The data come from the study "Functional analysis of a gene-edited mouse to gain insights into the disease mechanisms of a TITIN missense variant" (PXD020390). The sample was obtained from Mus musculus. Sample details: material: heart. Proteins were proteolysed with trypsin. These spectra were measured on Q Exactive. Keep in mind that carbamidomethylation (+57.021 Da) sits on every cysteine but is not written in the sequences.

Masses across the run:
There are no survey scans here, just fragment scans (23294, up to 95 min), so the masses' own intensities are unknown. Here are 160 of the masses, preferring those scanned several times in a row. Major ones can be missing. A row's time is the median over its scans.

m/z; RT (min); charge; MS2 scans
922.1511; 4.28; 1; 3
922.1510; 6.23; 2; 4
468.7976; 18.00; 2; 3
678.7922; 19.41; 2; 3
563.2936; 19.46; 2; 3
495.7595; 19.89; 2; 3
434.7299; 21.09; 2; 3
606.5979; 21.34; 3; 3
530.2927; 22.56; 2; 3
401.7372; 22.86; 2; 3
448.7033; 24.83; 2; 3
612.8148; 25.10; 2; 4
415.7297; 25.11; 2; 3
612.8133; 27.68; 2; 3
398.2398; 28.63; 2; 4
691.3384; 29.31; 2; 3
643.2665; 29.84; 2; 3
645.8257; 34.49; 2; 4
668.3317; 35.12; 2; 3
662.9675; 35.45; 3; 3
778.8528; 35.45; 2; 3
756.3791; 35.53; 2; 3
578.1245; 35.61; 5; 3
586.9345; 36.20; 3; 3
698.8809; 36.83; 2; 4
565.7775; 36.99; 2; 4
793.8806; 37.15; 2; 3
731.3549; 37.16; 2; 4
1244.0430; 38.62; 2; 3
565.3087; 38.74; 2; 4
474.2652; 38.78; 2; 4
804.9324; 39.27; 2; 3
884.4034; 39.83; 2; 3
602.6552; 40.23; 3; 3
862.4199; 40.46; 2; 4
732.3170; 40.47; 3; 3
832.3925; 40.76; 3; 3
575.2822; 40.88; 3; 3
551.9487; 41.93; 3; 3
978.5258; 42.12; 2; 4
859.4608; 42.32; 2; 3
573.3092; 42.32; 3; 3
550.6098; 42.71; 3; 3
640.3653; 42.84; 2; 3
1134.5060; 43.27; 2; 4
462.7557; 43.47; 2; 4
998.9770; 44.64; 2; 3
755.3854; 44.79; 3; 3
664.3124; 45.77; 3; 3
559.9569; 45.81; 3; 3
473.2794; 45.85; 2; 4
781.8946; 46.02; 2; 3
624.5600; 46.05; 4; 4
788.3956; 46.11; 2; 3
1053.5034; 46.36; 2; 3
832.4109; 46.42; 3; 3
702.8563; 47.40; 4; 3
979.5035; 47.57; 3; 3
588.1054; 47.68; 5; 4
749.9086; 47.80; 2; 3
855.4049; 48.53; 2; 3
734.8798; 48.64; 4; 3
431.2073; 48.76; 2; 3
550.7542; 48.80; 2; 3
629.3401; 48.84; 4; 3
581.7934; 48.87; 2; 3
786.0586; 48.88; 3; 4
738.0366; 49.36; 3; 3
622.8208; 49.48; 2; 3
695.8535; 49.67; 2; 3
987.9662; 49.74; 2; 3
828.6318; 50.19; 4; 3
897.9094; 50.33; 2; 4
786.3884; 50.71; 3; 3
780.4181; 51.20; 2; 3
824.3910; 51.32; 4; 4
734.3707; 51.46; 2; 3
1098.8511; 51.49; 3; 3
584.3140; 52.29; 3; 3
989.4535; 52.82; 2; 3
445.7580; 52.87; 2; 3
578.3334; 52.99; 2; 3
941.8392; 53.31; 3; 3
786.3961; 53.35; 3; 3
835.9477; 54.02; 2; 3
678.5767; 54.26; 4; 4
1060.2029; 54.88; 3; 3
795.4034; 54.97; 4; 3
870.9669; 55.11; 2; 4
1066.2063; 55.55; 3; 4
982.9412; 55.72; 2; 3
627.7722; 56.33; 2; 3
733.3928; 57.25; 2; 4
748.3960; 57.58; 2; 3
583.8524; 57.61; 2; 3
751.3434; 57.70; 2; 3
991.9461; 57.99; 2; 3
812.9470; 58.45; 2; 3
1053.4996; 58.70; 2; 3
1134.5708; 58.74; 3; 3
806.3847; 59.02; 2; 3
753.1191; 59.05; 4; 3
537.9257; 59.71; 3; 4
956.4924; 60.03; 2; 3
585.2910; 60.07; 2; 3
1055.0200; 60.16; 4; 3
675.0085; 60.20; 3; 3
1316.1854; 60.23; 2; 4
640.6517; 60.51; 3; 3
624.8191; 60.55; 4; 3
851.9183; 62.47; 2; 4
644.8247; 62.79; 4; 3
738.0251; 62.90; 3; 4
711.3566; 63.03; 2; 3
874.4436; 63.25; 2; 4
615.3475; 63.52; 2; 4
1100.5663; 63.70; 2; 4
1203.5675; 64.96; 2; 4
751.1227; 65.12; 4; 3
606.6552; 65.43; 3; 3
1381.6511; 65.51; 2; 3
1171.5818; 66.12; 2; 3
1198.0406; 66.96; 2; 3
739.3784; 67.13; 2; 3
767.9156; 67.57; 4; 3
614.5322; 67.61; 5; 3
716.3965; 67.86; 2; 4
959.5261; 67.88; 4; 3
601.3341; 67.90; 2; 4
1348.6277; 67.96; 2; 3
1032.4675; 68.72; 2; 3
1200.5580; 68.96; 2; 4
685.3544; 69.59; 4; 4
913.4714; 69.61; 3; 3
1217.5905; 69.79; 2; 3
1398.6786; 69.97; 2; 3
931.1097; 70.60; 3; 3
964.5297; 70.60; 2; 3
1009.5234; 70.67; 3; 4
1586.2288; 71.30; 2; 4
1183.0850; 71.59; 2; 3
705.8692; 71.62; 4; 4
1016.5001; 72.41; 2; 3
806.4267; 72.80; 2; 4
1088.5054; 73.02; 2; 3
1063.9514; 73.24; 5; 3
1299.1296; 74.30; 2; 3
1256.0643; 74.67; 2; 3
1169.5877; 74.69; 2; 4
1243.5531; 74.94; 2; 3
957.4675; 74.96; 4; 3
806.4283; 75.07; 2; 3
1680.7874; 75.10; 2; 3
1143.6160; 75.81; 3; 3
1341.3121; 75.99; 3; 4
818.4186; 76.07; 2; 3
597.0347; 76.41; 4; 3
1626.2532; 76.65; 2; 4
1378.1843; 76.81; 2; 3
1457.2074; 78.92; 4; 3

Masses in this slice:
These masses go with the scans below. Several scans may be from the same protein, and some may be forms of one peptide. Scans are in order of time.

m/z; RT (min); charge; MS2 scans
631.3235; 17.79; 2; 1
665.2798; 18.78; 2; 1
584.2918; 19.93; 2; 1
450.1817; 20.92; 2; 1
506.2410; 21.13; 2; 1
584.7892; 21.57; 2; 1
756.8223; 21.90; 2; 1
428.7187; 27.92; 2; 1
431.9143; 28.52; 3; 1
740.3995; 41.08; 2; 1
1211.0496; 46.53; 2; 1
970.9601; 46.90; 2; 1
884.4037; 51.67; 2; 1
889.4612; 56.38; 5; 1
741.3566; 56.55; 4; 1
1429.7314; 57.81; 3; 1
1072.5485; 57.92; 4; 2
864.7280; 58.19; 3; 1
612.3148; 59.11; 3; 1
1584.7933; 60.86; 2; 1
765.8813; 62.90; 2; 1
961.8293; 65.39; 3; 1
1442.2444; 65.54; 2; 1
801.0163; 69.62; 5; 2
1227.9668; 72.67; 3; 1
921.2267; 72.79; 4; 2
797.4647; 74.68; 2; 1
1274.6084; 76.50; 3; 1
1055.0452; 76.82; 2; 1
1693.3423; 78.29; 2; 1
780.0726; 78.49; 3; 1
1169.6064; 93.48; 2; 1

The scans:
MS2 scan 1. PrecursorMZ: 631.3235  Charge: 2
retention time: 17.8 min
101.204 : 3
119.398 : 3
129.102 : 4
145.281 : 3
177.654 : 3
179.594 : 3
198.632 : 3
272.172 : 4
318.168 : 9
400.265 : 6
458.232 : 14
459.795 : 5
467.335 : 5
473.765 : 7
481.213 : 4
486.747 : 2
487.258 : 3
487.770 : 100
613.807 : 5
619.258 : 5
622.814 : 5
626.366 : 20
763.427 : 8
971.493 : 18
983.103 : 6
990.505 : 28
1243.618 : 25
Interpreted peaks: [(272.172, "y2 +PR"), (400.265, "y3 +K"), (626.366, "y5 +PE"), (763.427, "y6 +H"), (481.213, "b4-H2O"), (619.258, "b5-NH3"), (622.814, "parent-NH3++")]
Candidate sequences:
- QQNQHPEKPR [90%]

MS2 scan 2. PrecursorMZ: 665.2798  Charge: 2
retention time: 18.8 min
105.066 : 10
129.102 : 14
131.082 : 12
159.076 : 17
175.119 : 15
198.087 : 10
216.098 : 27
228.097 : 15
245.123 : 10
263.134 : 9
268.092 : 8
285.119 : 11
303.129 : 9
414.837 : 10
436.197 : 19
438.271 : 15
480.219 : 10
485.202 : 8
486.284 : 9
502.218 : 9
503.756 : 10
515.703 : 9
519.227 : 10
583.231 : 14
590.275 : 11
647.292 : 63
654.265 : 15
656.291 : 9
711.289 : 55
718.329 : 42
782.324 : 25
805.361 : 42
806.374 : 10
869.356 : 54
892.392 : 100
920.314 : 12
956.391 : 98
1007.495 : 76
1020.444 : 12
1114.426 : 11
Interpreted peaks: [(175.119, "y1 +R"), (436.197, "y3 +TC"), (583.231, "y4 +M[Oxidation]"), (654.265, "y5 +A"), (711.289, "y6 +G"), (782.324, "y7 +A"), (869.356, "y8 +S"), (956.391, "y9 +S"), (159.076, "b2 +AS"), (647.292, "y6-CH4SO"), (718.329, "y7-CH4SO"), (805.361, "y8-CH4SO"), (892.392, "y9-CH4SO"), (1020.444, "y10-CH4SO"), (228.097, "b3-H2O"), (131.082, "a2"), (198.087, "int SAG-H2O"), (216.098, "int SAG"), (285.119, "int SSQ-H2O"), (303.129, "int SSQ")]
Candidate sequences:
- ASSQSSAGAM[Oxidation]TCR [99%]

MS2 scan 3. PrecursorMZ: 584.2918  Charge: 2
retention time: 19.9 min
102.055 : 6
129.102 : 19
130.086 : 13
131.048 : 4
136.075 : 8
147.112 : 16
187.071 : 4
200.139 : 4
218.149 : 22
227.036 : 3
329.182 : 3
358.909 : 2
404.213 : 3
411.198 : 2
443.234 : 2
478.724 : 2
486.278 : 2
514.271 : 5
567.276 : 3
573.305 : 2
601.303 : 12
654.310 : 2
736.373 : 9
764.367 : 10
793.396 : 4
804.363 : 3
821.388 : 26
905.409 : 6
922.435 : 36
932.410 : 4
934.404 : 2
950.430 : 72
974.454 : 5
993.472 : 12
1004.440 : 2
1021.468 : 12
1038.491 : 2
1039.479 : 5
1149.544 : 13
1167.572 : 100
Interpreted peaks: [(147.112, "y1 +K"), (218.149, "y2 +A"), (404.213, "y4 +GE"), (567.276, "y5 +Y"), (654.310, "y6 +S"), (443.234, "b4"), (514.271, "b5 +A"), (601.303, "b6 +S"), (764.367, "b7 +Y"), (821.388, "b8 +G"), (411.198, "b8++"), (950.430, "b9 +E"), (1021.468, "b10 +A"), (129.102, "y1-H2O"), (130.086, "y1-NH3"), (200.139, "y2-H2O"), (329.182, "y3-H2O"), (804.363, "b8-NH3"), (1004.440, "b10-NH3"), (486.278, "a5"), (573.305, "a6"), (736.373, "a7"), (793.396, "a8"), (922.435, "a9"), (993.472, "a10"), (1167.572, "parent"), (187.071, "int GE"), (102.055, "Imm-E"), (136.075, "Imm-Y")]
Candidate sequences:
- RSQAASYGEAK [99%]

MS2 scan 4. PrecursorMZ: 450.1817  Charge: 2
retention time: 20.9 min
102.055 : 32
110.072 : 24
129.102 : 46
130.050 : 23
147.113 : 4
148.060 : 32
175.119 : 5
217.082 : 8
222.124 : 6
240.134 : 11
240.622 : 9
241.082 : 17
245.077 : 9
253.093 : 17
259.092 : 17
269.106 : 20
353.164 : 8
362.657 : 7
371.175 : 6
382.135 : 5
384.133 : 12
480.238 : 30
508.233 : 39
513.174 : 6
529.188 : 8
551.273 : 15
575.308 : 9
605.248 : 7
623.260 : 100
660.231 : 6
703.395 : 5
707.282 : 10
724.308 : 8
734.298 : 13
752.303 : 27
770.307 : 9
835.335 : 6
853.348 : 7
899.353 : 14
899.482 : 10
Interpreted peaks: [(148.060, "y1 +E"), (529.188, "y4 +HDE"), (660.231, "y5 +M"), (240.134, "b2 +[Gln->pyro-Glu]-QK"), (371.175, "b3 +M"), (508.233, "b4 +H"), (623.260, "b5 +D"), (752.303, "b6 +E"), (130.050, "y1-H2O"), (259.092, "y2-H2O"), (770.307, "y6-H2O"), (222.124, "b2-H2O"), (353.164, "b3-H2O"), (605.248, "b5-H2O"), (734.298, "b6-H2O"), (480.238, "a4"), (724.308, "a6"), (899.353, "parent"), (217.082, "int DE-CO"), (245.077, "int DE"), (253.093, "int HD"), (269.106, "int MH"), (382.135, "int HDE"), (384.133, "int MHD"), (513.174, "int MHDE"), (102.055, "Imm-E"), (110.072, "Imm-H")]
Candidate sequences:
- [Gln->pyro-Glu]-QKMHDEE [99%]

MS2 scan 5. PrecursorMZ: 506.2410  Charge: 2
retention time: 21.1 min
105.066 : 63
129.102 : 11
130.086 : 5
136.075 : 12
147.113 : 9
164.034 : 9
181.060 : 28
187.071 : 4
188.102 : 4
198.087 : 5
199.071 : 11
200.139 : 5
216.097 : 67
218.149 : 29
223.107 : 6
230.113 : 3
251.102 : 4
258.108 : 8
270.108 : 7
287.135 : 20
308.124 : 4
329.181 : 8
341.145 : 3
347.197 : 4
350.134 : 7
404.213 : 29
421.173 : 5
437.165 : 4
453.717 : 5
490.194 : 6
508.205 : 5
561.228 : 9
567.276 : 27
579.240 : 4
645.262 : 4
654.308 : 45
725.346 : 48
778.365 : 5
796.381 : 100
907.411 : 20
Against scan 3, this peptide measures about 156.10 Da lighter. Recurring here: that scan's y1, y2, y4, y5 and y6. Moved by the same mass: that scan's b4 to 287.135 (b3 here).
Interpreted peaks: [(147.113, "y1 +K"), (218.149, "y2 +A"), (404.213, "y4 +GE"), (567.276, "y5 +Y"), (654.308, "y6 +S"), (725.346, "y7 +A"), (796.381, "y8 +A"), (216.097, "b2 +SQ"), (287.135, "b3 +A"), (129.102, "y1-H2O"), (130.086, "y1-NH3"), (200.139, "y2-H2O"), (329.181, "y3-H2O"), (778.365, "y8-H2O"), (907.411, "y9-NH3"), (453.717, "y9-H2O++"), (198.087, "b2-H2O"), (199.071, "b2-NH3"), (270.108, "b3-NH3"), (341.145, "b4-NH3"), (188.102, "a2"), (187.071, "int GE"), (223.107, "int SY-CO"), (230.113, "int AAS"), (251.102, "int SY"), (258.108, "int GEA"), (308.124, "int SYG"), (350.134, "int YGE"), (421.173, "int YGEA"), (437.165, "int SYGE"), (136.075, "Imm-Y")]
Candidate sequences:
- SQAASYGEAK [99%]

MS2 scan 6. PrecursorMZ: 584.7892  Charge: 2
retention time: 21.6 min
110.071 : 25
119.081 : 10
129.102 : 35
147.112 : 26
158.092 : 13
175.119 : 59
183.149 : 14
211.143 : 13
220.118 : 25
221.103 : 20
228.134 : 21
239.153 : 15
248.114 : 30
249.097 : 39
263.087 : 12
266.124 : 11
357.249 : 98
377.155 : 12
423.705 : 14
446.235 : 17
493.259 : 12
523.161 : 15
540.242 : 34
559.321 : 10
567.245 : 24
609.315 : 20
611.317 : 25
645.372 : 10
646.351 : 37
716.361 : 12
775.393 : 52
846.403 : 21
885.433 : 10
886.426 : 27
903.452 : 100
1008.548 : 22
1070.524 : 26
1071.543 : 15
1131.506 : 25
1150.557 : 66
Interpreted peaks: [(175.119, "y1 +R"), (446.235, "y4 +AAE"), (559.321, "y5 +L"), (646.351, "y6 +S"), (775.393, "y7 +E"), (903.452, "y8 +Q"), (266.124, "b2 +QH"), (158.092, "y1-NH3"), (885.433, "y8-H2O"), (886.426, "y8-NH3"), (248.114, "b2-H2O"), (249.097, "b2-NH3"), (377.155, "b3-NH3"), (110.071, "Imm-H")]
Candidate sequences:
- QHQESLAAER [99%]

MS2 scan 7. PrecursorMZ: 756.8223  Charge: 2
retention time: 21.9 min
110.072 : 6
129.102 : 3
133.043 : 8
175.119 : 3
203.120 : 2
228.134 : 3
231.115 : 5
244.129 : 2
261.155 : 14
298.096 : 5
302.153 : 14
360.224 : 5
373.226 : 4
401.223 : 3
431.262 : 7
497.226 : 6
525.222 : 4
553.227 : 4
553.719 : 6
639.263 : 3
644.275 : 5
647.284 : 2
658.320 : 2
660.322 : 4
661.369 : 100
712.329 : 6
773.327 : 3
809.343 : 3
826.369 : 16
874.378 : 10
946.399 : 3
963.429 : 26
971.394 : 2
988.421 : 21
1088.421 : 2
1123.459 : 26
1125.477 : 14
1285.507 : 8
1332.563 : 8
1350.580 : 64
Interpreted peaks: no assignments
Candidate sequences: unknown

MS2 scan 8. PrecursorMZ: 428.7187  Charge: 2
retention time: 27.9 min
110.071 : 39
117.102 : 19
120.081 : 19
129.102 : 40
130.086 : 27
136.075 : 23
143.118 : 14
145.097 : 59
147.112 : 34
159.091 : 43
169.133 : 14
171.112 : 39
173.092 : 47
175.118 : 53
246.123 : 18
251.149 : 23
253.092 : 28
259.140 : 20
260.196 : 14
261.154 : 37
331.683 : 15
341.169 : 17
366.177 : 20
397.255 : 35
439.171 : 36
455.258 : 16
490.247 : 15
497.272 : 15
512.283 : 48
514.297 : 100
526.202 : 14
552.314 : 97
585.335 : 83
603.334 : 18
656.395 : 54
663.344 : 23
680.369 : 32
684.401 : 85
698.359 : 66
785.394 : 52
Interpreted peaks: [(147.112, "y1 +K"), (260.196, "y2 +L"), (397.255, "y3 +H"), (512.283, "y4 +D"), (698.359, "y5 +W"), (785.394, "y6 +S"), (129.102, "y1-H2O"), (130.086, "y1-NH3"), (341.169, "y5-NH3++"), (366.177, "int DHL"), (439.171, "int WDH"), (526.202, "int SWDH"), (110.071, "Imm-H"), (159.091, "Imm-W")]
Candidate sequences:
- ASWDHLK [99%]

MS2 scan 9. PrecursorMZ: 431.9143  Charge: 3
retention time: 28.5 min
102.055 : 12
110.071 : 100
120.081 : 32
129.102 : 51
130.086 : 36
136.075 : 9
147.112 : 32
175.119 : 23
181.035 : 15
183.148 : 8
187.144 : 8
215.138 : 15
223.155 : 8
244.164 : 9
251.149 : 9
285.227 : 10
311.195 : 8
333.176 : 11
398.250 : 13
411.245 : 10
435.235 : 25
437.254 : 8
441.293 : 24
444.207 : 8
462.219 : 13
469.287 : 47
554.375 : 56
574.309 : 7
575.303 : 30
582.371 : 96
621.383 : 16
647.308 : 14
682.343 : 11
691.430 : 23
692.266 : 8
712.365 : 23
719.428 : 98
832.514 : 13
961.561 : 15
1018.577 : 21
Interpreted peaks: [(147.112, "y1 +K"), (333.176, "y3 +GE"), (462.219, "y4 +E"), (575.303, "y5 +L"), (712.365, "y6 +H"), (398.250, "b3 +RLQ"), (469.287, "b4 +A"), (582.371, "b5 +I"), (719.428, "b6 +H"), (832.514, "b7 +L"), (961.561, "b8 +E"), (1018.577, "b9 +G"), (574.309, "b10++ +E"), (129.102, "y1-H2O"), (130.086, "y1-NH3"), (444.207, "y4-H2O"), (441.293, "a4"), (554.375, "a5"), (691.430, "a6"), (223.155, "int IH-CO"), (251.149, "int IH"), (102.055, "Imm-E"), (110.071, "Imm-H")]
Candidate sequences:
- RLQAIHLEGEK [99%]

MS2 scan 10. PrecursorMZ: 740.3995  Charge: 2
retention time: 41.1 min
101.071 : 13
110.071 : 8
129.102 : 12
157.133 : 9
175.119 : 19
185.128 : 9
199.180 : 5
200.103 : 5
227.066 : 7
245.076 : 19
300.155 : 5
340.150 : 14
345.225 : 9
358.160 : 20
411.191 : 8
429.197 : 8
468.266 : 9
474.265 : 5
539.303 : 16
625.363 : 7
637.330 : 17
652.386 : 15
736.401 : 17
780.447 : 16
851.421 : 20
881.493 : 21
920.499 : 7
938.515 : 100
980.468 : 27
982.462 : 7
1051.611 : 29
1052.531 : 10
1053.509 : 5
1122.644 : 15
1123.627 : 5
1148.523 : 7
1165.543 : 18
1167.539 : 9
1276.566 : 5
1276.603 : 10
Interpreted peaks: [(175.119, "y1 +R"), (468.266, "y4 +GVH"), (539.303, "y5 +A"), (652.386, "y6 +L"), (780.447, "y7 +Q"), (881.493, "y8 +T"), (938.515, "y9 +G"), (1122.644, "y11 +AL"), (245.076, "b2 +ED"), (358.160, "b3 +L"), (429.197, "b4 +A"), (920.499, "y9-H2O"), (227.066, "b2-H2O"), (340.150, "b3-H2O"), (1052.531, "b11-NH3"), (300.155, "int DLA"), (101.071, "Imm-Q"), (110.071, "Imm-H")]
Candidate sequences:
- EDLALGTQLAGVHR [99%]
Probably co-isolated: LAQNAEDVYEAVR (2+), giving b2 185.128, y3 345.225, y4 474.265, y5 637.330, y6 736.401, y7 851.421, y8 980.468, y10 1165.543

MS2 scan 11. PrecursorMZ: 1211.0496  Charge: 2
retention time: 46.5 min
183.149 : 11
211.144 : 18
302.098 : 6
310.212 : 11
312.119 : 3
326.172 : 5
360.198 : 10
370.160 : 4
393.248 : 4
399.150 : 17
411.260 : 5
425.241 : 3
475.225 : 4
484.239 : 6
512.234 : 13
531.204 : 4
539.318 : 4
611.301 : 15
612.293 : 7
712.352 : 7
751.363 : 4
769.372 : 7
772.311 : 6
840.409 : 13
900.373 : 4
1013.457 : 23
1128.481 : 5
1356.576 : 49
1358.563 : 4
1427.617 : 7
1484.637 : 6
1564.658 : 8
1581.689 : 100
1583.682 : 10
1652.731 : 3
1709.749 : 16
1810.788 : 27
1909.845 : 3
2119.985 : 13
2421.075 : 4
Interpreted peaks: [(360.198, "y3 +ANR"), (475.225, "y4 +D"), (772.311, "y6 +CH"), (900.373, "y7 +Q"), (1013.457, "y8 +L"), (1128.481, "y9 +D"), (1356.576, "y11 +PM"), (1427.617, "y12 +A"), (1484.637, "y13 +G"), (1581.689, "y14 +P"), (1652.731, "y15 +A"), (1709.749, "y16 +G"), (1810.788, "y17 +T"), (1909.845, "y18 +V"), (2119.985, "y20 +PL"), (302.098, "b3 +DAD"), (399.150, "b4 +P"), (512.234, "b5 +L"), (611.301, "b6 +V"), (712.352, "b7 +T"), (769.372, "b8 +G"), (840.409, "b9 +A"), (1564.658, "y14-NH3"), (751.363, "b8-H2O"), (484.239, "a5"), (2421.075, "parent"), (183.149, "int PL-CO"), (211.144, "int PL"), (310.212, "int PLV"), (326.172, "int DPL"), (411.260, "int PLVT"), (425.241, "int DPLV"), (539.318, "int PLVTGA")]
Candidate sequences:
- DADPLVTGAPGAPMDLQCHDANR [99%]

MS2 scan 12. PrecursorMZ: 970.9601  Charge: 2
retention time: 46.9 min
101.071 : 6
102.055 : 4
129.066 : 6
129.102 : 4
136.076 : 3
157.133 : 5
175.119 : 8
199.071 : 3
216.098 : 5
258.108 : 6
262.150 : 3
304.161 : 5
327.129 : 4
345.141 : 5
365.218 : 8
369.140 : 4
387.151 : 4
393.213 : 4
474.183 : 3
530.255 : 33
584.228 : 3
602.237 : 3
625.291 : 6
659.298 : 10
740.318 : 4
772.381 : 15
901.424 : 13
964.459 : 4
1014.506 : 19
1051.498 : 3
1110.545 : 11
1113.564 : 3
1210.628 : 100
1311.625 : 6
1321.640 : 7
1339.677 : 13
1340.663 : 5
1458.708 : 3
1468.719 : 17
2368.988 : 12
Interpreted peaks: [(175.119, "y1 +R"), (304.161, "y2 +E"), (530.255, "y4 +PE"), (659.298, "y5 +E"), (772.381, "y6 +L"), (901.424, "y7 +E"), (1014.506, "y8 +L"), (1210.628, "y10 +PV"), (1339.677, "y11 +E"), (1468.719, "y12 +E"), (129.066, "b2 +GA"), (258.108, "b3 +E"), (345.141, "b4 +S"), (602.237, "b6 +QE"), (327.129, "b4-H2O"), (584.228, "b6-H2O"), (101.071, "a2"), (216.098, "int SQ"), (369.140, "int QEE-H2O"), (387.151, "int QEE"), (474.183, "int ESQE"), (102.055, "Imm-E")]
Candidate sequences:
- GAESQEEPVLELEPEER [99%]

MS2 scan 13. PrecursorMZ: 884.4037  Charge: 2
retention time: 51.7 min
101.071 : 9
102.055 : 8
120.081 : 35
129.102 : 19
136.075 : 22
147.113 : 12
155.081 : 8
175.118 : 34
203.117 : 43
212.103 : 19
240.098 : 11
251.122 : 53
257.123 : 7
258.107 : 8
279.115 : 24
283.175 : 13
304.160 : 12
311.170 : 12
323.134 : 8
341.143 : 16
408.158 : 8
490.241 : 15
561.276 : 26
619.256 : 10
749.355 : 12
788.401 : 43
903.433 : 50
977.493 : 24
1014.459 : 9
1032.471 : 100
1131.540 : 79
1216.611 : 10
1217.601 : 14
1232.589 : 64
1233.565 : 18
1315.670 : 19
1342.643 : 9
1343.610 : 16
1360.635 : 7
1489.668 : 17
Interpreted peaks: [(175.118, "y1 +R"), (304.160, "y2 +E"), (490.241, "y3 +W"), (561.276, "y4 +A"), (788.401, "y6 +NL"), (903.433, "y7 +D"), (1032.471, "y8 +E"), (1131.540, "y9 +V"), (1232.589, "y10 +T"), (1360.635, "y11 +Q"), (279.115, "b2 +FM"), (408.158, "b3 +E"), (1014.459, "y8-H2O"), (1342.643, "y11-H2O"), (1343.610, "y11-NH3"), (619.256, "b5-H2O"), (251.122, "a2"), (240.098, "int EQ-H2O"), (258.107, "int EQ"), (101.071, "Imm-Q"), (102.055, "Imm-E"), (120.081, "Imm-F")]
Candidate sequences:
- FMEQTVEDNLAWER [99%]

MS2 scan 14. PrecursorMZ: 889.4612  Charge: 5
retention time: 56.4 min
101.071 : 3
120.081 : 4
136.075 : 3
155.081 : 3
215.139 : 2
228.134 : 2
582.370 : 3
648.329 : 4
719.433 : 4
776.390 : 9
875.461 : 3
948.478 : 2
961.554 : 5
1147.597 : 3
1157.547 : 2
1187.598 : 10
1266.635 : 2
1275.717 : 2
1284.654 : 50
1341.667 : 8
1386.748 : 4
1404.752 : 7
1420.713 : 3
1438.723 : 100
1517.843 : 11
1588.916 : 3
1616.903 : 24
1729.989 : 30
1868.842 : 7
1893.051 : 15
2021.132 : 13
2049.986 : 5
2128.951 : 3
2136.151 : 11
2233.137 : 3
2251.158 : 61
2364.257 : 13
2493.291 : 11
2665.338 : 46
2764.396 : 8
Compared with scan 9, the neutral mass is about 3149.55 Da heavier. The peaks in common include scan 9's b5, b6 and b8.
Interpreted peaks: [(648.329, "y6"), (776.390, "y7 +Q"), (875.461, "y8 +V"), (1187.598, "y11 +PTN"), (1284.654, "y12 +P"), (1341.667, "y13 +G"), (1438.723, "y14 +P"), (582.370, "b5"), (719.433, "b6 +H"), (961.554, "b8 +LE"), (1275.717, "b11 +GEK"), (1404.752, "b12 +E"), (1517.843, "b13 +I"), (1616.903, "b14 +V"), (1729.989, "b15 +I"), (1893.051, "b16 +Y"), (2021.132, "b17 +Q"), (2136.151, "b18 +D"), (2251.158, "b19 +D"), (2364.257, "b20 +L"), (2493.291, "b21 +E"), (2665.338, "b23 +GD"), (2764.396, "b24 +V"), (1266.635, "y12-H2O"), (1420.713, "y14-H2O"), (1386.748, "b12-H2O"), (2233.137, "b19-H2O"), (1588.916, "a14"), (155.081, "int PG"), (228.134, "int VQ"), (101.071, "Imm-Q"), (136.075, "Imm-Y")]
Candidate sequences:
- RLQAIHLEGEKEIVIYQDDLEGDVQIPGPPTNVQASEVSR [99%]

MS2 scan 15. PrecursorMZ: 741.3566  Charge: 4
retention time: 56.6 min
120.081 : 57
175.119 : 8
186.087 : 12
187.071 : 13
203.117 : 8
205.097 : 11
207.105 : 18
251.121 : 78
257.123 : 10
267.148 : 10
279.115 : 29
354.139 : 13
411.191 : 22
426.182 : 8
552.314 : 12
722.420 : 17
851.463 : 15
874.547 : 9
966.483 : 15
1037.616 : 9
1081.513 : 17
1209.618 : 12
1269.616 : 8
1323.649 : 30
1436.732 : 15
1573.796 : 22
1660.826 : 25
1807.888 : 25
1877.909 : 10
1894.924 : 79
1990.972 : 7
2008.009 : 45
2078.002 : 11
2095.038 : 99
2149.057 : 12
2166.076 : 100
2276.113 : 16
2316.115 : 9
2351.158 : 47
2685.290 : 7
Interpreted peaks: [(175.119, "y1 +R"), (552.314, "y4 +YTL"), (722.420, "y6 +GL"), (851.463, "y7 +E"), (966.483, "y8 +D"), (1081.513, "y9 +D"), (1209.618, "y10 +K"), (1323.649, "y11 +N"), (1436.732, "y12 +L"), (1573.796, "y13 +H"), (1660.826, "y14 +S"), (1807.888, "y15 +F"), (1894.924, "y16 +S"), (2008.009, "y17 +L"), (2095.038, "y18 +S"), (2166.076, "y19 +A"), (2351.158, "y21 +GQ"), (279.115, "b2 +MF"), (426.182, "b3 +F"), (1877.909, "y16-NH3"), (1990.972, "y17-NH3"), (2078.002, "y18-NH3"), (2149.057, "y19-NH3"), (2276.113, "y20-H2O"), (251.121, "a2"), (186.087, "int GQ"), (187.071, "int GE"), (205.097, "int FG"), (257.123, "int GQA"), (120.081, "Imm-F")]
Candidate sequences:
- MFFGEGQASLSFSHLNKDDEGLYTLR [99%]

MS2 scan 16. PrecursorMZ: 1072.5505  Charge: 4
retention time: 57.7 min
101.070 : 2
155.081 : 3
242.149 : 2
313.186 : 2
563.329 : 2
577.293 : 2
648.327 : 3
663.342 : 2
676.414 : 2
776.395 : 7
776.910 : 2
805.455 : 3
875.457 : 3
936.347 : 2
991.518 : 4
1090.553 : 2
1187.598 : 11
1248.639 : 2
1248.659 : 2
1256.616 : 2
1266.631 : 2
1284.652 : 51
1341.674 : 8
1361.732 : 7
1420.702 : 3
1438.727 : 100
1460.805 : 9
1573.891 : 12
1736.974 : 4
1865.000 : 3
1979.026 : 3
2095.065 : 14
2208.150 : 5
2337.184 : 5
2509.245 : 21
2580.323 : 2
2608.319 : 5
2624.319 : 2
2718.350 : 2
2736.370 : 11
Against scan 14, the neutral mass is about 156.10 Da lighter. Shared peaks include scan 14's y6, y7, y8, y11, y12, y13 and y14. Shifted by that mass: that scan's b6 to 563.329 (b5 here), b8 to 805.455 (b7 here), b12 to 1248.659 (b11 here), b13 to 1361.732 (b12 here), b14 to 1460.805 (b13 here).
Interpreted peaks: [(577.293, "y5"), (648.327, "y6 +A"), (776.395, "y7 +Q"), (875.457, "y8 +V"), (1090.553, "y10 +TN"), (1187.598, "y11 +P"), (1284.652, "y12 +P"), (1341.674, "y13 +G"), (1438.727, "y14 +P"), (242.149, "b2 +LQ"), (313.186, "b3 +A"), (563.329, "b5 +IH"), (676.414, "b6 +L"), (805.455, "b7 +E"), (991.518, "b9 +GE"), (1248.659, "b11 +KE"), (1361.732, "b12 +I"), (1460.805, "b13 +V"), (1573.891, "b14 +I"), (1865.000, "b16 +YQ"), (2095.065, "b18 +DD"), (2208.150, "b19 +L"), (2337.184, "b20 +E"), (2509.245, "b22 +GD"), (2608.319, "b23 +V"), (2736.370, "b24 +Q"), (1420.702, "y14-H2O"), (2718.350, "b24-H2O"), (2580.323, "a23"), (155.081, "int PG"), (101.070, "Imm-Q")]
Candidate sequences:
- LQAIHLEGEKEIVIYQDDLEGDVQIPGPPTNVQASEVSR [99%]

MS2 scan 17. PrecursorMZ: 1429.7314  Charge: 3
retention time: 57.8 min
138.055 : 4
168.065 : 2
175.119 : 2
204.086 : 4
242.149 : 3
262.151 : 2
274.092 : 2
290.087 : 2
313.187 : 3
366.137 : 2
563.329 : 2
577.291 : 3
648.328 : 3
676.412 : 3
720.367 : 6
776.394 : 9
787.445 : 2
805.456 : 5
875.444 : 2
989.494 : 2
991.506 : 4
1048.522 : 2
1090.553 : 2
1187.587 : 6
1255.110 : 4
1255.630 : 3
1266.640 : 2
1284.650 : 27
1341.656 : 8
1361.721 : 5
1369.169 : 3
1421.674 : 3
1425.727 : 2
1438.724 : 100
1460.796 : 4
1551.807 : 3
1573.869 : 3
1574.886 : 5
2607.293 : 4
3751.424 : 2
The same neutral mass as scan 16, in a different charge state and at about the same time. The peaks in common include scan 16's y6, y7, y8, y10, y11, y12, y13 and y14.
Interpreted peaks: [(175.119, "y1 +R"), (262.151, "y2 +S"), (577.291, "y5 +SEV"), (648.328, "y6 +A"), (776.394, "y7 +Q"), (875.444, "y8 +V"), (989.494, "y9 +N"), (1090.553, "y10 +T"), (1187.587, "y11 +P"), (1284.650, "y12 +P"), (1341.656, "y13 +G"), (1438.724, "y14 +P"), (1551.807, "y15 +I"), (242.149, "b2 +LQ"), (313.187, "b3 +A"), (563.329, "b5 +IH"), (676.412, "b6 +L"), (805.456, "b7 +E"), (991.506, "b9 +GE"), (1361.721, "b12 +KEI"), (1460.796, "b13 +V"), (1573.869, "b14 +I"), (787.445, "b14++"), (1255.110, "b22++"), (1266.640, "y12-H2O"), (1421.674, "y14-NH3"), (1574.886, "b14 13C")]
Candidate sequences:
- LQAIHLEGEKEIVIYQDDLEGDVQIPGPPTNVQASEVSR [99%]

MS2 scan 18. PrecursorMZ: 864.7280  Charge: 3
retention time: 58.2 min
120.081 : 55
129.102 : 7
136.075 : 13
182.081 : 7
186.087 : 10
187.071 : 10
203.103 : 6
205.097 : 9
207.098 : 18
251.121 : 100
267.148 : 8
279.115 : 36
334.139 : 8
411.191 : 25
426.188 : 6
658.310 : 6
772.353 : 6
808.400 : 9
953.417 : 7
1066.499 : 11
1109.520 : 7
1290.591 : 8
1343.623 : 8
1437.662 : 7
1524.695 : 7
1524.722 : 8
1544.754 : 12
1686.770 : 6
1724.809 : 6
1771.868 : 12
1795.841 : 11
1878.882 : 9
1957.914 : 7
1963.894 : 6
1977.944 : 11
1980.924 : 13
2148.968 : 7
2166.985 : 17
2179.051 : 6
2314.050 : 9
Against scan 15, the neutral mass is about 370.24 Da lighter. Shared peaks include scan 15's b2 and b3. Moved by the same mass: scan 15's y4 to 182.081 (y1 here), y11 to 953.417 (y8 here), y12 to 1066.499 (y9 here), y14 to 1290.591 (y11 here), y15 to 1437.662 (y12 here).
Interpreted peaks: [(182.081, "y1 +Y"), (953.417, "y8"), (1066.499, "y9 +L"), (1290.591, "y11 +SH"), (1437.662, "y12 +F"), (1524.695, "y13 +S"), (1724.809, "y15 +SL"), (1795.841, "y16 +A"), (1980.924, "y18 +GQ"), (2166.985, "y20 +GE"), (2314.050, "y21 +F"), (279.115, "b2 +MF"), (426.188, "b3 +F"), (1963.894, "y18-NH3"), (2148.968, "y20-H2O"), (251.121, "a2"), (186.087, "int GQ"), (187.071, "int GE"), (205.097, "int FG"), (334.139, "int FGE"), (120.081, "Imm-F"), (136.075, "Imm-Y")]
Candidate sequences:
- MFFGEGQASLSFSHLNKDDEGLY [99%]

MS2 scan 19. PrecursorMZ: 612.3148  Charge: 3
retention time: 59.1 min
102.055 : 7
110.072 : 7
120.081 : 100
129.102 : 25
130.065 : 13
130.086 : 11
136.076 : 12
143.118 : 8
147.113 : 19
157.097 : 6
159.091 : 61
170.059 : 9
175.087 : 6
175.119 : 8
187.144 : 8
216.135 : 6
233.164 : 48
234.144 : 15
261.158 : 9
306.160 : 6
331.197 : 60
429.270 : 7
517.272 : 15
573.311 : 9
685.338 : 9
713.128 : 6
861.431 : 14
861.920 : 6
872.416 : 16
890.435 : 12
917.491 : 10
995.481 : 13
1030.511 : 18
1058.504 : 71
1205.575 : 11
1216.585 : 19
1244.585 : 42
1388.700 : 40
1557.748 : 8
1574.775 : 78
Interpreted peaks: [(147.113, "y1 +K"), (234.144, "y2 +S"), (331.197, "y3 +P"), (517.272, "y4 +W"), (890.435, "y7 +PFE"), (573.311, "y9++ +VR"), (1388.700, "y11 +NE"), (1574.775, "y12 +W"), (861.431, "y13++ +F"), (261.158, "b2 +LF"), (129.102, "y1-H2O"), (130.086, "y1-NH3"), (216.135, "y2-H2O"), (157.097, "y3-H2O++"), (872.416, "y7-H2O"), (1557.748, "y12-NH3"), (233.164, "a2"), (102.055, "Imm-E"), (120.081, "Imm-F"), (159.091, "Imm-W")]
Candidate sequences:
- LFWNEVRPFEWPSK [99%]

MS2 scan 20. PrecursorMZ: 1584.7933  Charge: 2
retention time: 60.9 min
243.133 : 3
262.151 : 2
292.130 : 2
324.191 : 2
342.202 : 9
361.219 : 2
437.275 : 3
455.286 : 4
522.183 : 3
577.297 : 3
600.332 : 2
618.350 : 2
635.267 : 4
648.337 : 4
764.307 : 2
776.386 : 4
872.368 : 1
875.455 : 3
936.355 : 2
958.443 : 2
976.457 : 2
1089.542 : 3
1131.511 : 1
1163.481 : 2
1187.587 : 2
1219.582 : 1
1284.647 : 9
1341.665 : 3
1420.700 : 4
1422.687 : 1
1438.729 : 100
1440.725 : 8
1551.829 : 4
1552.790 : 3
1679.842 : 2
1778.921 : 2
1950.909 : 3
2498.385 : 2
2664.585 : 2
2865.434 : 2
Compared with scan 17, this peptide measures about 1118.60 Da lighter. Shared peaks include scan 17's y6, y7, y8, y11, y12, y13, y14 and y15. Moved by the same mass: scan 17's b13 to 342.202 (b3 here).
Interpreted peaks: [(262.151, "y2 +SR"), (361.219, "y3 +V"), (577.297, "y5 +SE"), (648.337, "y6 +A"), (776.386, "y7 +Q"), (875.455, "y8 +V"), (1187.587, "y11 +PTN"), (1284.647, "y12 +P"), (1341.665, "y13 +G"), (1438.729, "y14 +P"), (1551.829, "y15 +I"), (1679.842, "y16 +Q"), (1778.921, "y17 +V"), (243.133, "b2 +EI"), (342.202, "b3 +V"), (455.286, "b4 +I"), (618.350, "b5 +Y"), (976.457, "b8 +QDD"), (1089.542, "b9 +L"), (1420.700, "y14-H2O"), (324.191, "b3-H2O"), (437.275, "b4-H2O"), (600.332, "b5-H2O"), (958.443, "b8-H2O"), (292.130, "int YQ"), (522.183, "int YQDD")]
Candidate sequences:
- EIVIYQDDLEGDVQIPGPPTNVQASEVSR [99%]

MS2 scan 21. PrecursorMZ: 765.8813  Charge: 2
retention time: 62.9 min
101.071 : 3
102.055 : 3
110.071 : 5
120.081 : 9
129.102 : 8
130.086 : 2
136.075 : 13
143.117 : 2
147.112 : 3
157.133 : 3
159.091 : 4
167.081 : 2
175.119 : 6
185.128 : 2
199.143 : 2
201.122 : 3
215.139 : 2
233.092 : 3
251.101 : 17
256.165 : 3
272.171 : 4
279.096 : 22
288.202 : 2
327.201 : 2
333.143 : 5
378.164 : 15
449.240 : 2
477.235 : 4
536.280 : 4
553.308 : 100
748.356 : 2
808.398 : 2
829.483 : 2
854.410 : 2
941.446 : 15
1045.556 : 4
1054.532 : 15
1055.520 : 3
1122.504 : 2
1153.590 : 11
Interpreted peaks: [(175.119, "y1 +R"), (272.171, "y2 +P"), (553.308, "y5 +PPS"), (854.410, "y7 +WD"), (941.446, "y8 +S"), (1054.532, "y9 +L"), (1153.590, "y10 +V"), (279.096, "b2 +N[Deamidated]Y"), (378.164, "b3 +V"), (477.235, "b4 +V"), (536.280, "y5-NH3"), (251.101, "a2"), (449.240, "a4"), (199.143, "int VV"), (201.122, "int LS"), (136.075, "Imm-Y"), (159.091, "Imm-W")]
Candidate sequences:
- N[Deamidated]YVVLSWDPPSPR [98%]

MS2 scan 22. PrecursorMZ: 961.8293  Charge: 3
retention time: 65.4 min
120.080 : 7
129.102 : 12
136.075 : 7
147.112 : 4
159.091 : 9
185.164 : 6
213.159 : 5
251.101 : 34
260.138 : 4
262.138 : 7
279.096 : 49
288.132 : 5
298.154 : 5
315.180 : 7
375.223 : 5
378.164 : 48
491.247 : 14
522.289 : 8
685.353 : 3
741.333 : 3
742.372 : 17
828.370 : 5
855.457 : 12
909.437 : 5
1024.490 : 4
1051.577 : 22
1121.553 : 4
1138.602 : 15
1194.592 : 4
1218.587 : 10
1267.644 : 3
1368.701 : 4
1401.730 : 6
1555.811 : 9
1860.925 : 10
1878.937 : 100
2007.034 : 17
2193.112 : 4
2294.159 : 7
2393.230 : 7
Interpreted peaks: [(147.112, "y1 +K"), (262.138, "y2 +D"), (375.223, "y3 +I"), (522.289, "y4 +F"), (685.353, "y5 +Y"), (742.372, "y6 +G"), (855.457, "y7 +I"), (1051.577, "y9 +PV"), (1138.602, "y10 +S"), (1267.644, "y11 +E"), (1368.701, "y12 +T"), (1878.937, "y17"), (2007.034, "y18 +K"), (2193.112, "y19 +W"), (2294.159, "y20 +T"), (2393.230, "y21 +V"), (279.096, "b2 +DY"), (378.164, "b3 +V"), (491.247, "b4 +I"), (129.102, "y1-H2O"), (1860.925, "y17-H2O"), (251.101, "a2"), (185.164, "int VI-CO"), (213.159, "int VI"), (260.138, "int TW-CO"), (288.132, "int TW"), (315.180, "int WK"), (120.080, "Imm-F"), (136.075, "Imm-Y"), (159.091, "Imm-W")]
Candidate sequences:
- DYVIVTWKPPNTTTESPVIGYFIDK [99%]

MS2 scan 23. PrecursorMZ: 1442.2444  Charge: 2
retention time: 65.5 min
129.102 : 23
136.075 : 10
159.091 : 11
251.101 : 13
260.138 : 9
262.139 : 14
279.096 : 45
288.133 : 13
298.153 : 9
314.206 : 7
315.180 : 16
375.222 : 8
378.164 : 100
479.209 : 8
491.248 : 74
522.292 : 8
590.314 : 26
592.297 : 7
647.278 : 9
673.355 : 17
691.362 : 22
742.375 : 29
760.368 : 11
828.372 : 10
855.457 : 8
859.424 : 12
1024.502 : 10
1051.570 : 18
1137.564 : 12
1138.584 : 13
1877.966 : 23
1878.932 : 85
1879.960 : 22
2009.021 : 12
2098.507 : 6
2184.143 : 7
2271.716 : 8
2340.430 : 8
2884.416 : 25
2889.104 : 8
The same neutral mass as scan 22, in a different charge state and at about the same time. The peaks in common include scan 22's b4, y2, y3, y4, y6, y7, y9 and y17.
Interpreted peaks: [(262.139, "y2 +DK"), (375.222, "y3 +I"), (522.292, "y4 +F"), (742.375, "y6 +GY"), (855.457, "y7 +I"), (1051.570, "y9 +PV"), (1878.932, "y17"), (279.096, "b2 +DY"), (378.164, "b3 +V"), (491.248, "b4 +I"), (590.314, "b5 +V"), (691.362, "b6 +T"), (129.102, "y1-H2O"), (1138.584, "y20-H2O++"), (673.355, "b6-H2O"), (859.424, "b7-H2O"), (251.101, "a2"), (260.138, "int TW-CO"), (288.133, "int TW"), (314.206, "int IVT"), (315.180, "int WK"), (136.075, "Imm-Y"), (159.091, "Imm-W")]
Candidate sequences:
- DYVIVTWKPPNTTTESPVIGYFIDK [99%]

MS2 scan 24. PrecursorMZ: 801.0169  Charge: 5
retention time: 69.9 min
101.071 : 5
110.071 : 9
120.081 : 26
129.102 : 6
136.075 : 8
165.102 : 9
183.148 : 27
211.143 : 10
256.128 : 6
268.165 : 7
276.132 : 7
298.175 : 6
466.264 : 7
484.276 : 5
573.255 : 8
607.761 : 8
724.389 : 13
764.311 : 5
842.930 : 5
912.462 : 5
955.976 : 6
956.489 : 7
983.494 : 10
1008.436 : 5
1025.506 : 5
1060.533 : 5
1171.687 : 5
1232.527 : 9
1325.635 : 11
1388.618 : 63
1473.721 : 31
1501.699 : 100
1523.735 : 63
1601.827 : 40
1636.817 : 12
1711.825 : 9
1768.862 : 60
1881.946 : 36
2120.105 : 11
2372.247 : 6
Interpreted peaks: [(1523.735, "y12"), (1636.817, "y13 +I"), (2120.105, "y18"), (764.311, "b6"), (1008.436, "b8 +PF"), (573.255, "b9++ +H"), (1232.527, "b10 +S"), (1388.618, "b12 +VG"), (1501.699, "b13 +L"), (1711.825, "b15 +PI"), (1768.862, "b16 +G"), (1881.946, "b17 +L"), (129.102, "y1-H2O"), (607.761, "b10-H2O++"), (183.148, "int LP-CO"), (211.143, "int LP"), (268.165, "int GLP"), (276.132, "int QF"), (298.175, "int PLS"), (484.276, "int PLSSV"), (101.071, "Imm-Q"), (110.071, "Imm-H"), (120.081, "Imm-F"), (136.075, "Imm-Y")]
Candidate sequences:
- YRGEEEPFHSVGLPIGLPLSSVIPYTHFDVQFLEK [90%]

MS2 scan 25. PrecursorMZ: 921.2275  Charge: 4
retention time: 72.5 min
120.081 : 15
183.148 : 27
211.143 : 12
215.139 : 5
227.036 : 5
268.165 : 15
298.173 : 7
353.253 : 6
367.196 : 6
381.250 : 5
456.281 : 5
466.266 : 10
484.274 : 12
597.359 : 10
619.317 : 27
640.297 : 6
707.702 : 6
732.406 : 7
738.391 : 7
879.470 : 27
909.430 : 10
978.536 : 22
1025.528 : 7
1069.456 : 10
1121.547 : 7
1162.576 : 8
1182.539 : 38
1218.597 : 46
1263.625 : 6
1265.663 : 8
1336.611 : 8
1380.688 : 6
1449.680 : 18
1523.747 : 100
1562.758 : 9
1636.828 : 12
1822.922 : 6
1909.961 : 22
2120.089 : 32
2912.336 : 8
Compared with scan 24, the neutral mass is about 319.17 Da lighter. Recurring here: scan 24's y12, y13 and y18. Moved by the same mass: that scan's b12 to 1069.456 (b10 here), b13 to 1182.539 (b11 here), b16 to 1449.680 (b14 here), b17 to 1562.758 (b15 here).
Interpreted peaks: [(1025.528, "y8"), (1162.576, "y9 +H"), (1263.625, "y10 +T"), (1523.747, "y12 +PY"), (1636.828, "y13 +I"), (1822.922, "y15 +SV"), (1909.961, "y16 +S"), (2120.089, "y18 +PL"), (1069.456, "b10"), (1182.539, "b11 +L"), (640.297, "b12++ +P"), (1449.680, "b14 +IG"), (1562.758, "b15 +L"), (183.148, "int LP-CO"), (211.143, "int LP"), (268.165, "int GLP"), (298.173, "int PLS"), (381.250, "int GLPI"), (484.274, "int PLSSV"), (597.359, "int PLSSVI"), (120.081, "Imm-F")]
Candidate sequences:
- GEEEPFHSVGLPIGLPLSSVIPYTHFDVQFLEK [90%]

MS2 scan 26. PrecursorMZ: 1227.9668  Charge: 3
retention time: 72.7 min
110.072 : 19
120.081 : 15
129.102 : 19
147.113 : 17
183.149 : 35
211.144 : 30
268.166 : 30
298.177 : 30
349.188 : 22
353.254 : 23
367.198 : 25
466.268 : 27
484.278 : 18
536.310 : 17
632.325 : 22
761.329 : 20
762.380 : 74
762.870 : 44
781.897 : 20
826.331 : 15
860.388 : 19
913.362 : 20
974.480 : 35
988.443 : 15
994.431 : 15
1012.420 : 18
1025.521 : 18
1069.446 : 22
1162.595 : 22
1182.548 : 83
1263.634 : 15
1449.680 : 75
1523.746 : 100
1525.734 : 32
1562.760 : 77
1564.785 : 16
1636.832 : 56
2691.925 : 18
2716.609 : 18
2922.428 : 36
Same neutral mass as scan 25, in a different charge state and at about the same time. Shared peaks include scan 25's b11, b14, b15, y8, y9, y10, y12 and y13.
Interpreted peaks: [(147.113, "y1 +K"), (536.310, "y4 +FLE"), (1025.521, "y8"), (1162.595, "y9 +H"), (1263.634, "y10 +T"), (632.325, "y10++"), (1523.746, "y12 +PY"), (762.380, "y12++"), (1636.832, "y13 +I"), (826.331, "b7"), (913.362, "b8 +S"), (1012.420, "b9 +V"), (1069.446, "b10 +G"), (1182.548, "b11 +L"), (1449.680, "b14 +PIG"), (1562.760, "b15 +L"), (781.897, "b15++"), (129.102, "y1-H2O"), (994.431, "b9-H2O"), (1564.785, "b29-H2O++"), (183.149, "int LP-CO"), (211.144, "int LP"), (268.166, "int GLP"), (298.177, "int PLS"), (484.278, "int PLSSV"), (110.072, "Imm-H"), (120.081, "Imm-F")]
Candidate sequences:
- GEEEPFHSVGLPIGLPLSSVIPYTHFDVQFLEK [90%]

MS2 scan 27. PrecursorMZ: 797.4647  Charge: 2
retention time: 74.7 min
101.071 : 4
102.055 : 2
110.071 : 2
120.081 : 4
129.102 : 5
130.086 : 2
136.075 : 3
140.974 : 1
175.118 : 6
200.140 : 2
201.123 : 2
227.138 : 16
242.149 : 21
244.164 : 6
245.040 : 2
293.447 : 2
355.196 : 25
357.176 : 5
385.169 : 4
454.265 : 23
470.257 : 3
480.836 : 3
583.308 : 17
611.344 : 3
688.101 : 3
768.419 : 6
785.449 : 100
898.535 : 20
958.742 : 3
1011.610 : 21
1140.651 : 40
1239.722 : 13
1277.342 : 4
Interpreted peaks: [(175.118, "y1 +R"), (785.449, "y7"), (898.535, "y8 +I"), (1011.610, "y9 +L"), (1140.651, "y10 +E"), (1239.722, "y11 +V"), (227.138, "b2 +[Acetyl]-AL"), (355.196, "b3 +Q"), (454.265, "b4 +V"), (583.308, "b5 +E"), (768.419, "y7-NH3"), (242.149, "int LQ"), (357.176, "int QVE"), (385.169, "int PTGE"), (470.257, "int LQVE"), (101.071, "Imm-Q"), (102.055, "Imm-E")]
Candidate sequences:
- [Acetyl]-ALQVELIPTGEIIR [99%]

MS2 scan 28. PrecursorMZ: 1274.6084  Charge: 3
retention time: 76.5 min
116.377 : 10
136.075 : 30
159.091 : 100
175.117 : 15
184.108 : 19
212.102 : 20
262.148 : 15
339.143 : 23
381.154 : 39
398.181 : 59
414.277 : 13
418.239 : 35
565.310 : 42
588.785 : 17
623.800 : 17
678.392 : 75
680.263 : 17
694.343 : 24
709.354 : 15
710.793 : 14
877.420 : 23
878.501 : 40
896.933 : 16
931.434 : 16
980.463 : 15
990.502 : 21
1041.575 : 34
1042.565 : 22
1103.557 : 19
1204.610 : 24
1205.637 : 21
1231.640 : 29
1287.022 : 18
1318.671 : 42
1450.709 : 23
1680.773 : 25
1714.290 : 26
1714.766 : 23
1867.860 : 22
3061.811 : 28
Interpreted peaks: [(175.117, "y1 +R"), (262.148, "y2 +S"), (418.239, "y4 +GV"), (565.310, "y5 +F"), (678.392, "y6 +L"), (878.501, "y8 +TV"), (1041.575, "y9 +Y"), (1204.610, "y10 +Y"), (1318.671, "y11 +N"), (1867.860, "y16"), (212.102, "b2 +NP"), (398.181, "b3 +W"), (694.343, "b13++"), (896.933, "y15-H2O++"), (381.154, "b3-NH3"), (184.108, "a2"), (136.075, "Imm-Y"), (159.091, "Imm-W")]
Candidate sequences:
- NPWPNVDAHSGVLLQYYGMTEMNYYTVLFGVSR [90%]

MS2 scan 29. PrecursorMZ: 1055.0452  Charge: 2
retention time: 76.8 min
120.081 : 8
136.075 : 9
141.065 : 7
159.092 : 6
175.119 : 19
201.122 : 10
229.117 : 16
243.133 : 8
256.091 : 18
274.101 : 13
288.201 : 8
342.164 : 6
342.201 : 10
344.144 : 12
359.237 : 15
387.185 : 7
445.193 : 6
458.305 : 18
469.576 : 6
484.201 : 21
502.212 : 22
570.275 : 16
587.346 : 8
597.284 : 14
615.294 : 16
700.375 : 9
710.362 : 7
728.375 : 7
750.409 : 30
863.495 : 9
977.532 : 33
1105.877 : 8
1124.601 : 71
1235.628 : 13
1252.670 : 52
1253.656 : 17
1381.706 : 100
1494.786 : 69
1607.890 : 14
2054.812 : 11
Interpreted peaks: [(175.119, "y1 +R"), (288.201, "y2 +L"), (359.237, "y3 +A"), (458.305, "y4 +V"), (587.346, "y5 +E"), (750.409, "y6 +Y"), (863.495, "y7 +I"), (977.532, "y8 +N"), (1124.601, "y9 +F"), (1252.670, "y10 +Q"), (1381.706, "y11 +E"), (1494.786, "y12 +L"), (274.101, "b3 +GTD"), (387.185, "b4 +L"), (502.212, "b5 +D"), (615.294, "b6 +L"), (728.375, "b7 +L"), (1235.628, "y10-NH3"), (141.065, "b2-H2O"), (256.091, "b3-H2O"), (484.201, "b5-H2O"), (597.284, "b6-H2O"), (710.362, "b7-H2O"), (201.122, "int DL-CO"), (229.117, "int DL"), (243.133, "int LE"), (342.201, "int LDL"), (344.144, "int DLD"), (445.193, "int TDLD"), (120.081, "Imm-F"), (136.075, "Imm-Y")]
Candidate sequences:
- GTDLDLLEQFNIYEVALR [99%]

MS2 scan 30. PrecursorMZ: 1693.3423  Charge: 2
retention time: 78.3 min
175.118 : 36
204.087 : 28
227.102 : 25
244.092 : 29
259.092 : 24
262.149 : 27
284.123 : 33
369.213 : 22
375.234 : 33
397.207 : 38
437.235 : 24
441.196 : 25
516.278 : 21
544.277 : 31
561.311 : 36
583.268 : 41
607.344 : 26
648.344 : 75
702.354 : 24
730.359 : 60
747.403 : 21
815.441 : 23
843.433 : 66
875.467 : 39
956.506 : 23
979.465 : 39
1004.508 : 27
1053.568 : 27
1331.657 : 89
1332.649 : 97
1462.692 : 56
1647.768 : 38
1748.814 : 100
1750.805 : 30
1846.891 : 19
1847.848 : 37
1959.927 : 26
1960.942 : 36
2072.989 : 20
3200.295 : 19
Interpreted peaks: [(175.118, "y1 +R"), (262.149, "y2 +S"), (375.234, "y3 +L"), (561.311, "y4 +W"), (648.344, "y5 +S"), (747.403, "y6 +V"), (875.467, "y7 +Q"), (1004.508, "y8 +E"), (1331.657, "y11 +PTE"), (1462.692, "y12 +M"), (1647.768, "y14 +GQ"), (1748.814, "y15 +T"), (244.092, "b3 +GGE"), (583.268, "b6 +EPL"), (979.465, "b10"), (227.102, "int EP"), (259.092, "int EE"), (284.123, "int PEG"), (397.207, "int LPEG"), (437.235, "int EPLP"), (544.277, "int PEGLF"), (607.344, "int PLPEGL"), (1332.649, "y11 13C")]
Candidate sequences:
- GGEEPLPEGLFWLLVTGQMPTEEQVSWLSR [99%]

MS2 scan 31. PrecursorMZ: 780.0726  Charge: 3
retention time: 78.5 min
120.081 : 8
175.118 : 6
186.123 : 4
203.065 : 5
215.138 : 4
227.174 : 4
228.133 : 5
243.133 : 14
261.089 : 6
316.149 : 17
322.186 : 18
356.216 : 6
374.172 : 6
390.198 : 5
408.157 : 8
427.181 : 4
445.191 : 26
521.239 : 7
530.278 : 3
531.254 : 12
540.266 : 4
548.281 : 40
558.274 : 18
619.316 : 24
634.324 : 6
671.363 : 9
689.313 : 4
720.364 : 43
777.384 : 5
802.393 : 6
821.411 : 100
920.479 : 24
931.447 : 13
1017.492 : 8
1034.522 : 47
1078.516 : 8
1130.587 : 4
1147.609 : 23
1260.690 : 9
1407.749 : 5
Interpreted peaks: [(175.118, "y1 +R"), (322.186, "y2 +F"), (548.281, "y4 +PE"), (619.316, "y5 +A"), (720.364, "y6 +T"), (821.411, "y7 +T"), (920.479, "y8 +V"), (1034.522, "y9 +N"), (1147.609, "y10 +L"), (1260.690, "y11 +L"), (1407.749, "y12 +F"), (203.065, "b2 +SD"), (316.149, "b3 +I"), (445.191, "b4 +E"), (558.274, "b5 +I"), (671.363, "b6 +L"), (802.393, "b7 +M"), (931.447, "b8 +E"), (1078.516, "b9 +F"), (531.254, "y4-NH3"), (1017.492, "y9-NH3"), (1130.587, "y10-NH3"), (427.181, "b4-H2O"), (540.266, "b5-H2O"), (530.278, "a5"), (215.138, "int IE-CO"), (227.174, "int IL"), (228.133, "int LN"), (243.133, "int IE"), (261.089, "int ME"), (356.216, "int IEI"), (374.172, "int LME"), (390.198, "int EFL"), (408.157, "int MEF"), (521.239, "int LMEF"), (120.081, "Imm-F")]
Candidate sequences:
- SDIEILMEFLLNVTTAPEFR [99%]

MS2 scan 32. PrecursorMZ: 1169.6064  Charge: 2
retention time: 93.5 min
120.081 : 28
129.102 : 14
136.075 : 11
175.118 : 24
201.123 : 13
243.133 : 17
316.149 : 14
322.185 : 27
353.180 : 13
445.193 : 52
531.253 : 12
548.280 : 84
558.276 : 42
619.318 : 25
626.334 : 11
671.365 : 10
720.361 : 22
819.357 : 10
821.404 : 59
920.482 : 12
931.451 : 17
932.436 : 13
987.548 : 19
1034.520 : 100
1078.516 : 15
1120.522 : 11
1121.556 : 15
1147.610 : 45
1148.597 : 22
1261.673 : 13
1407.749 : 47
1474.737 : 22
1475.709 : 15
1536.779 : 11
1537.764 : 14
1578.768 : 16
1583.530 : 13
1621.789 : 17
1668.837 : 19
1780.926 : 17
Same neutral mass as scan 31, at another charge, but 15 min later. Recurring here: scan 31's y4, y5, y6, y7, y8, y9, y10 and y12.
Interpreted peaks: [(175.118, "y1 +R"), (322.185, "y2 +F"), (548.280, "y4 +PE"), (619.318, "y5 +A"), (720.361, "y6 +T"), (821.404, "y7 +T"), (920.482, "y8 +V"), (1034.520, "y9 +N"), (1147.610, "y10 +L"), (1407.749, "y12 +FL"), (1536.779, "y13 +E"), (1780.926, "y15 +LM"), (316.149, "b3 +SDI"), (445.193, "b4 +E"), (558.276, "b5 +I"), (671.365, "b6 +L"), (931.451, "b8 +ME"), (1078.516, "b9 +F"), (531.253, "y4-NH3"), (201.123, "int VT"), (243.133, "int IE"), (120.081, "Imm-F")]
Candidate sequences:
- SDIEILMEFLLNVTTAPEFR [99%]

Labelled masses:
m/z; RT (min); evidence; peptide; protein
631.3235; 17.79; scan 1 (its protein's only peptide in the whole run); QQNQHPEKPR; Pcm1 (rests on one peptide)
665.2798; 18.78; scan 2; ASSQSSAGAM[Oxidation]TCR; Myom2
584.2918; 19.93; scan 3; RSQAASYGEAK; Myom2
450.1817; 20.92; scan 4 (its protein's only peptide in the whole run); [Gln->pyro-Glu]-QKMHDEE; Uncharacterized protein (Q61931) (rests on one peptide)
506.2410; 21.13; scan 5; SQAASYGEAK; Myom2
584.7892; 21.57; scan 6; QHQESLAAER; Fhod3
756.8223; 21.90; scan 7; unlabelled; -
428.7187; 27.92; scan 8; ASWDHLK; Fhod3
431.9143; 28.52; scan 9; RLQAIHLEGEK; Myom2
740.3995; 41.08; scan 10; EDLALGTQLAGVHR; Fhod3
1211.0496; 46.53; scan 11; DADPLVTGAPGAPMDLQCHDANR; Myom2
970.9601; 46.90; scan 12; GAESQEEPVLELEPEER; Fhod3
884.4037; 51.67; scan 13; FMEQTVEDNLAWER; Myom2
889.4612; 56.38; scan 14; RLQAIHLEGEKEIVIYQDDLEGDVQIPGPPTNVQASEVSR; Myom2
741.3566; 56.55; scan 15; MFFGEGQASLSFSHLNKDDEGLYTLR; Myom2
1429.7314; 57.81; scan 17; LQAIHLEGEKEIVIYQDDLEGDVQIPGPPTNVQASEVSR; Myom2
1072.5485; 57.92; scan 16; LQAIHLEGEKEIVIYQDDLEGDVQIPGPPTNVQASEVSR; Myom2
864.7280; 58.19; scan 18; MFFGEGQASLSFSHLNKDDEGLY; Myom2
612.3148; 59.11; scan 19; LFWNEVRPFEWPSK; Fhod3
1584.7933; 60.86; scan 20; EIVIYQDDLEGDVQIPGPPTNVQASEVSR; Myom2
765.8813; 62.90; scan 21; N[Deamidated]YVVLSWDPPSPR; Myom2
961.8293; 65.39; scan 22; DYVIVTWKPPNTTTESPVIGYFIDK; Myom2
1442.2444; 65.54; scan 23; DYVIVTWKPPNTTTESPVIGYFIDK; Myom2
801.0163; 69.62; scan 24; YRGEEEPFHSVGLPIGLPLSSVIPYTHFDVQFLEK; Myom2
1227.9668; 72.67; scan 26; GEEEPFHSVGLPIGLPLSSVIPYTHFDVQFLEK; Myom2
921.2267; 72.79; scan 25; GEEEPFHSVGLPIGLPLSSVIPYTHFDVQFLEK; Myom2
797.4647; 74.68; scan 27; [Acetyl]-ALQVELIPTGEIIR; Myo1c
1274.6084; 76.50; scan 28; NPWPNVDAHSGVLLQYYGMTEMNYYTVLFGVSR; Cs
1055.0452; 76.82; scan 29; GTDLDLLEQFNIYEVALR; Fhod3
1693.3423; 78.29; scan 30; GGEEPLPEGLFWLLVTGQMPTEEQVSWLSR; Cs
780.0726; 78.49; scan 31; SDIEILMEFLLNVTTAPEFR; Uqcrc2
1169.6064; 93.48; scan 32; SDIEILMEFLLNVTTAPEFR; Uqcrc2

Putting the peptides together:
- Scans 2, 3, 5, 9, 11, 13, 14, 15, 16, 17, 18, 20, 21, 22, 23, 24, 25 and 26: 15 peptides of Myomesin 2 (Myom2, Q14BI5). These scans cover residues 57-69, 90-100, 130-143, 249-283, 331-356, 374-421 and 485-537 of its 1463 residues.
- Scans 6, 8, 10, 12, 19 and 29: 6 peptides of FH1/FH2 domain-containing protein 3 (Fhod3, Q76LL6). These scans cover residues 35-48, 306-323, 599-608, 748-764, 1052-1065 and 1330-1336 of its 1578 residues.
- Scans 28 and 30: 2 peptides of Citrate synthase, mitochondrial (Cs, Q9CZU6). These scans cover residues 110-139 and 396-428 of its 464 residues.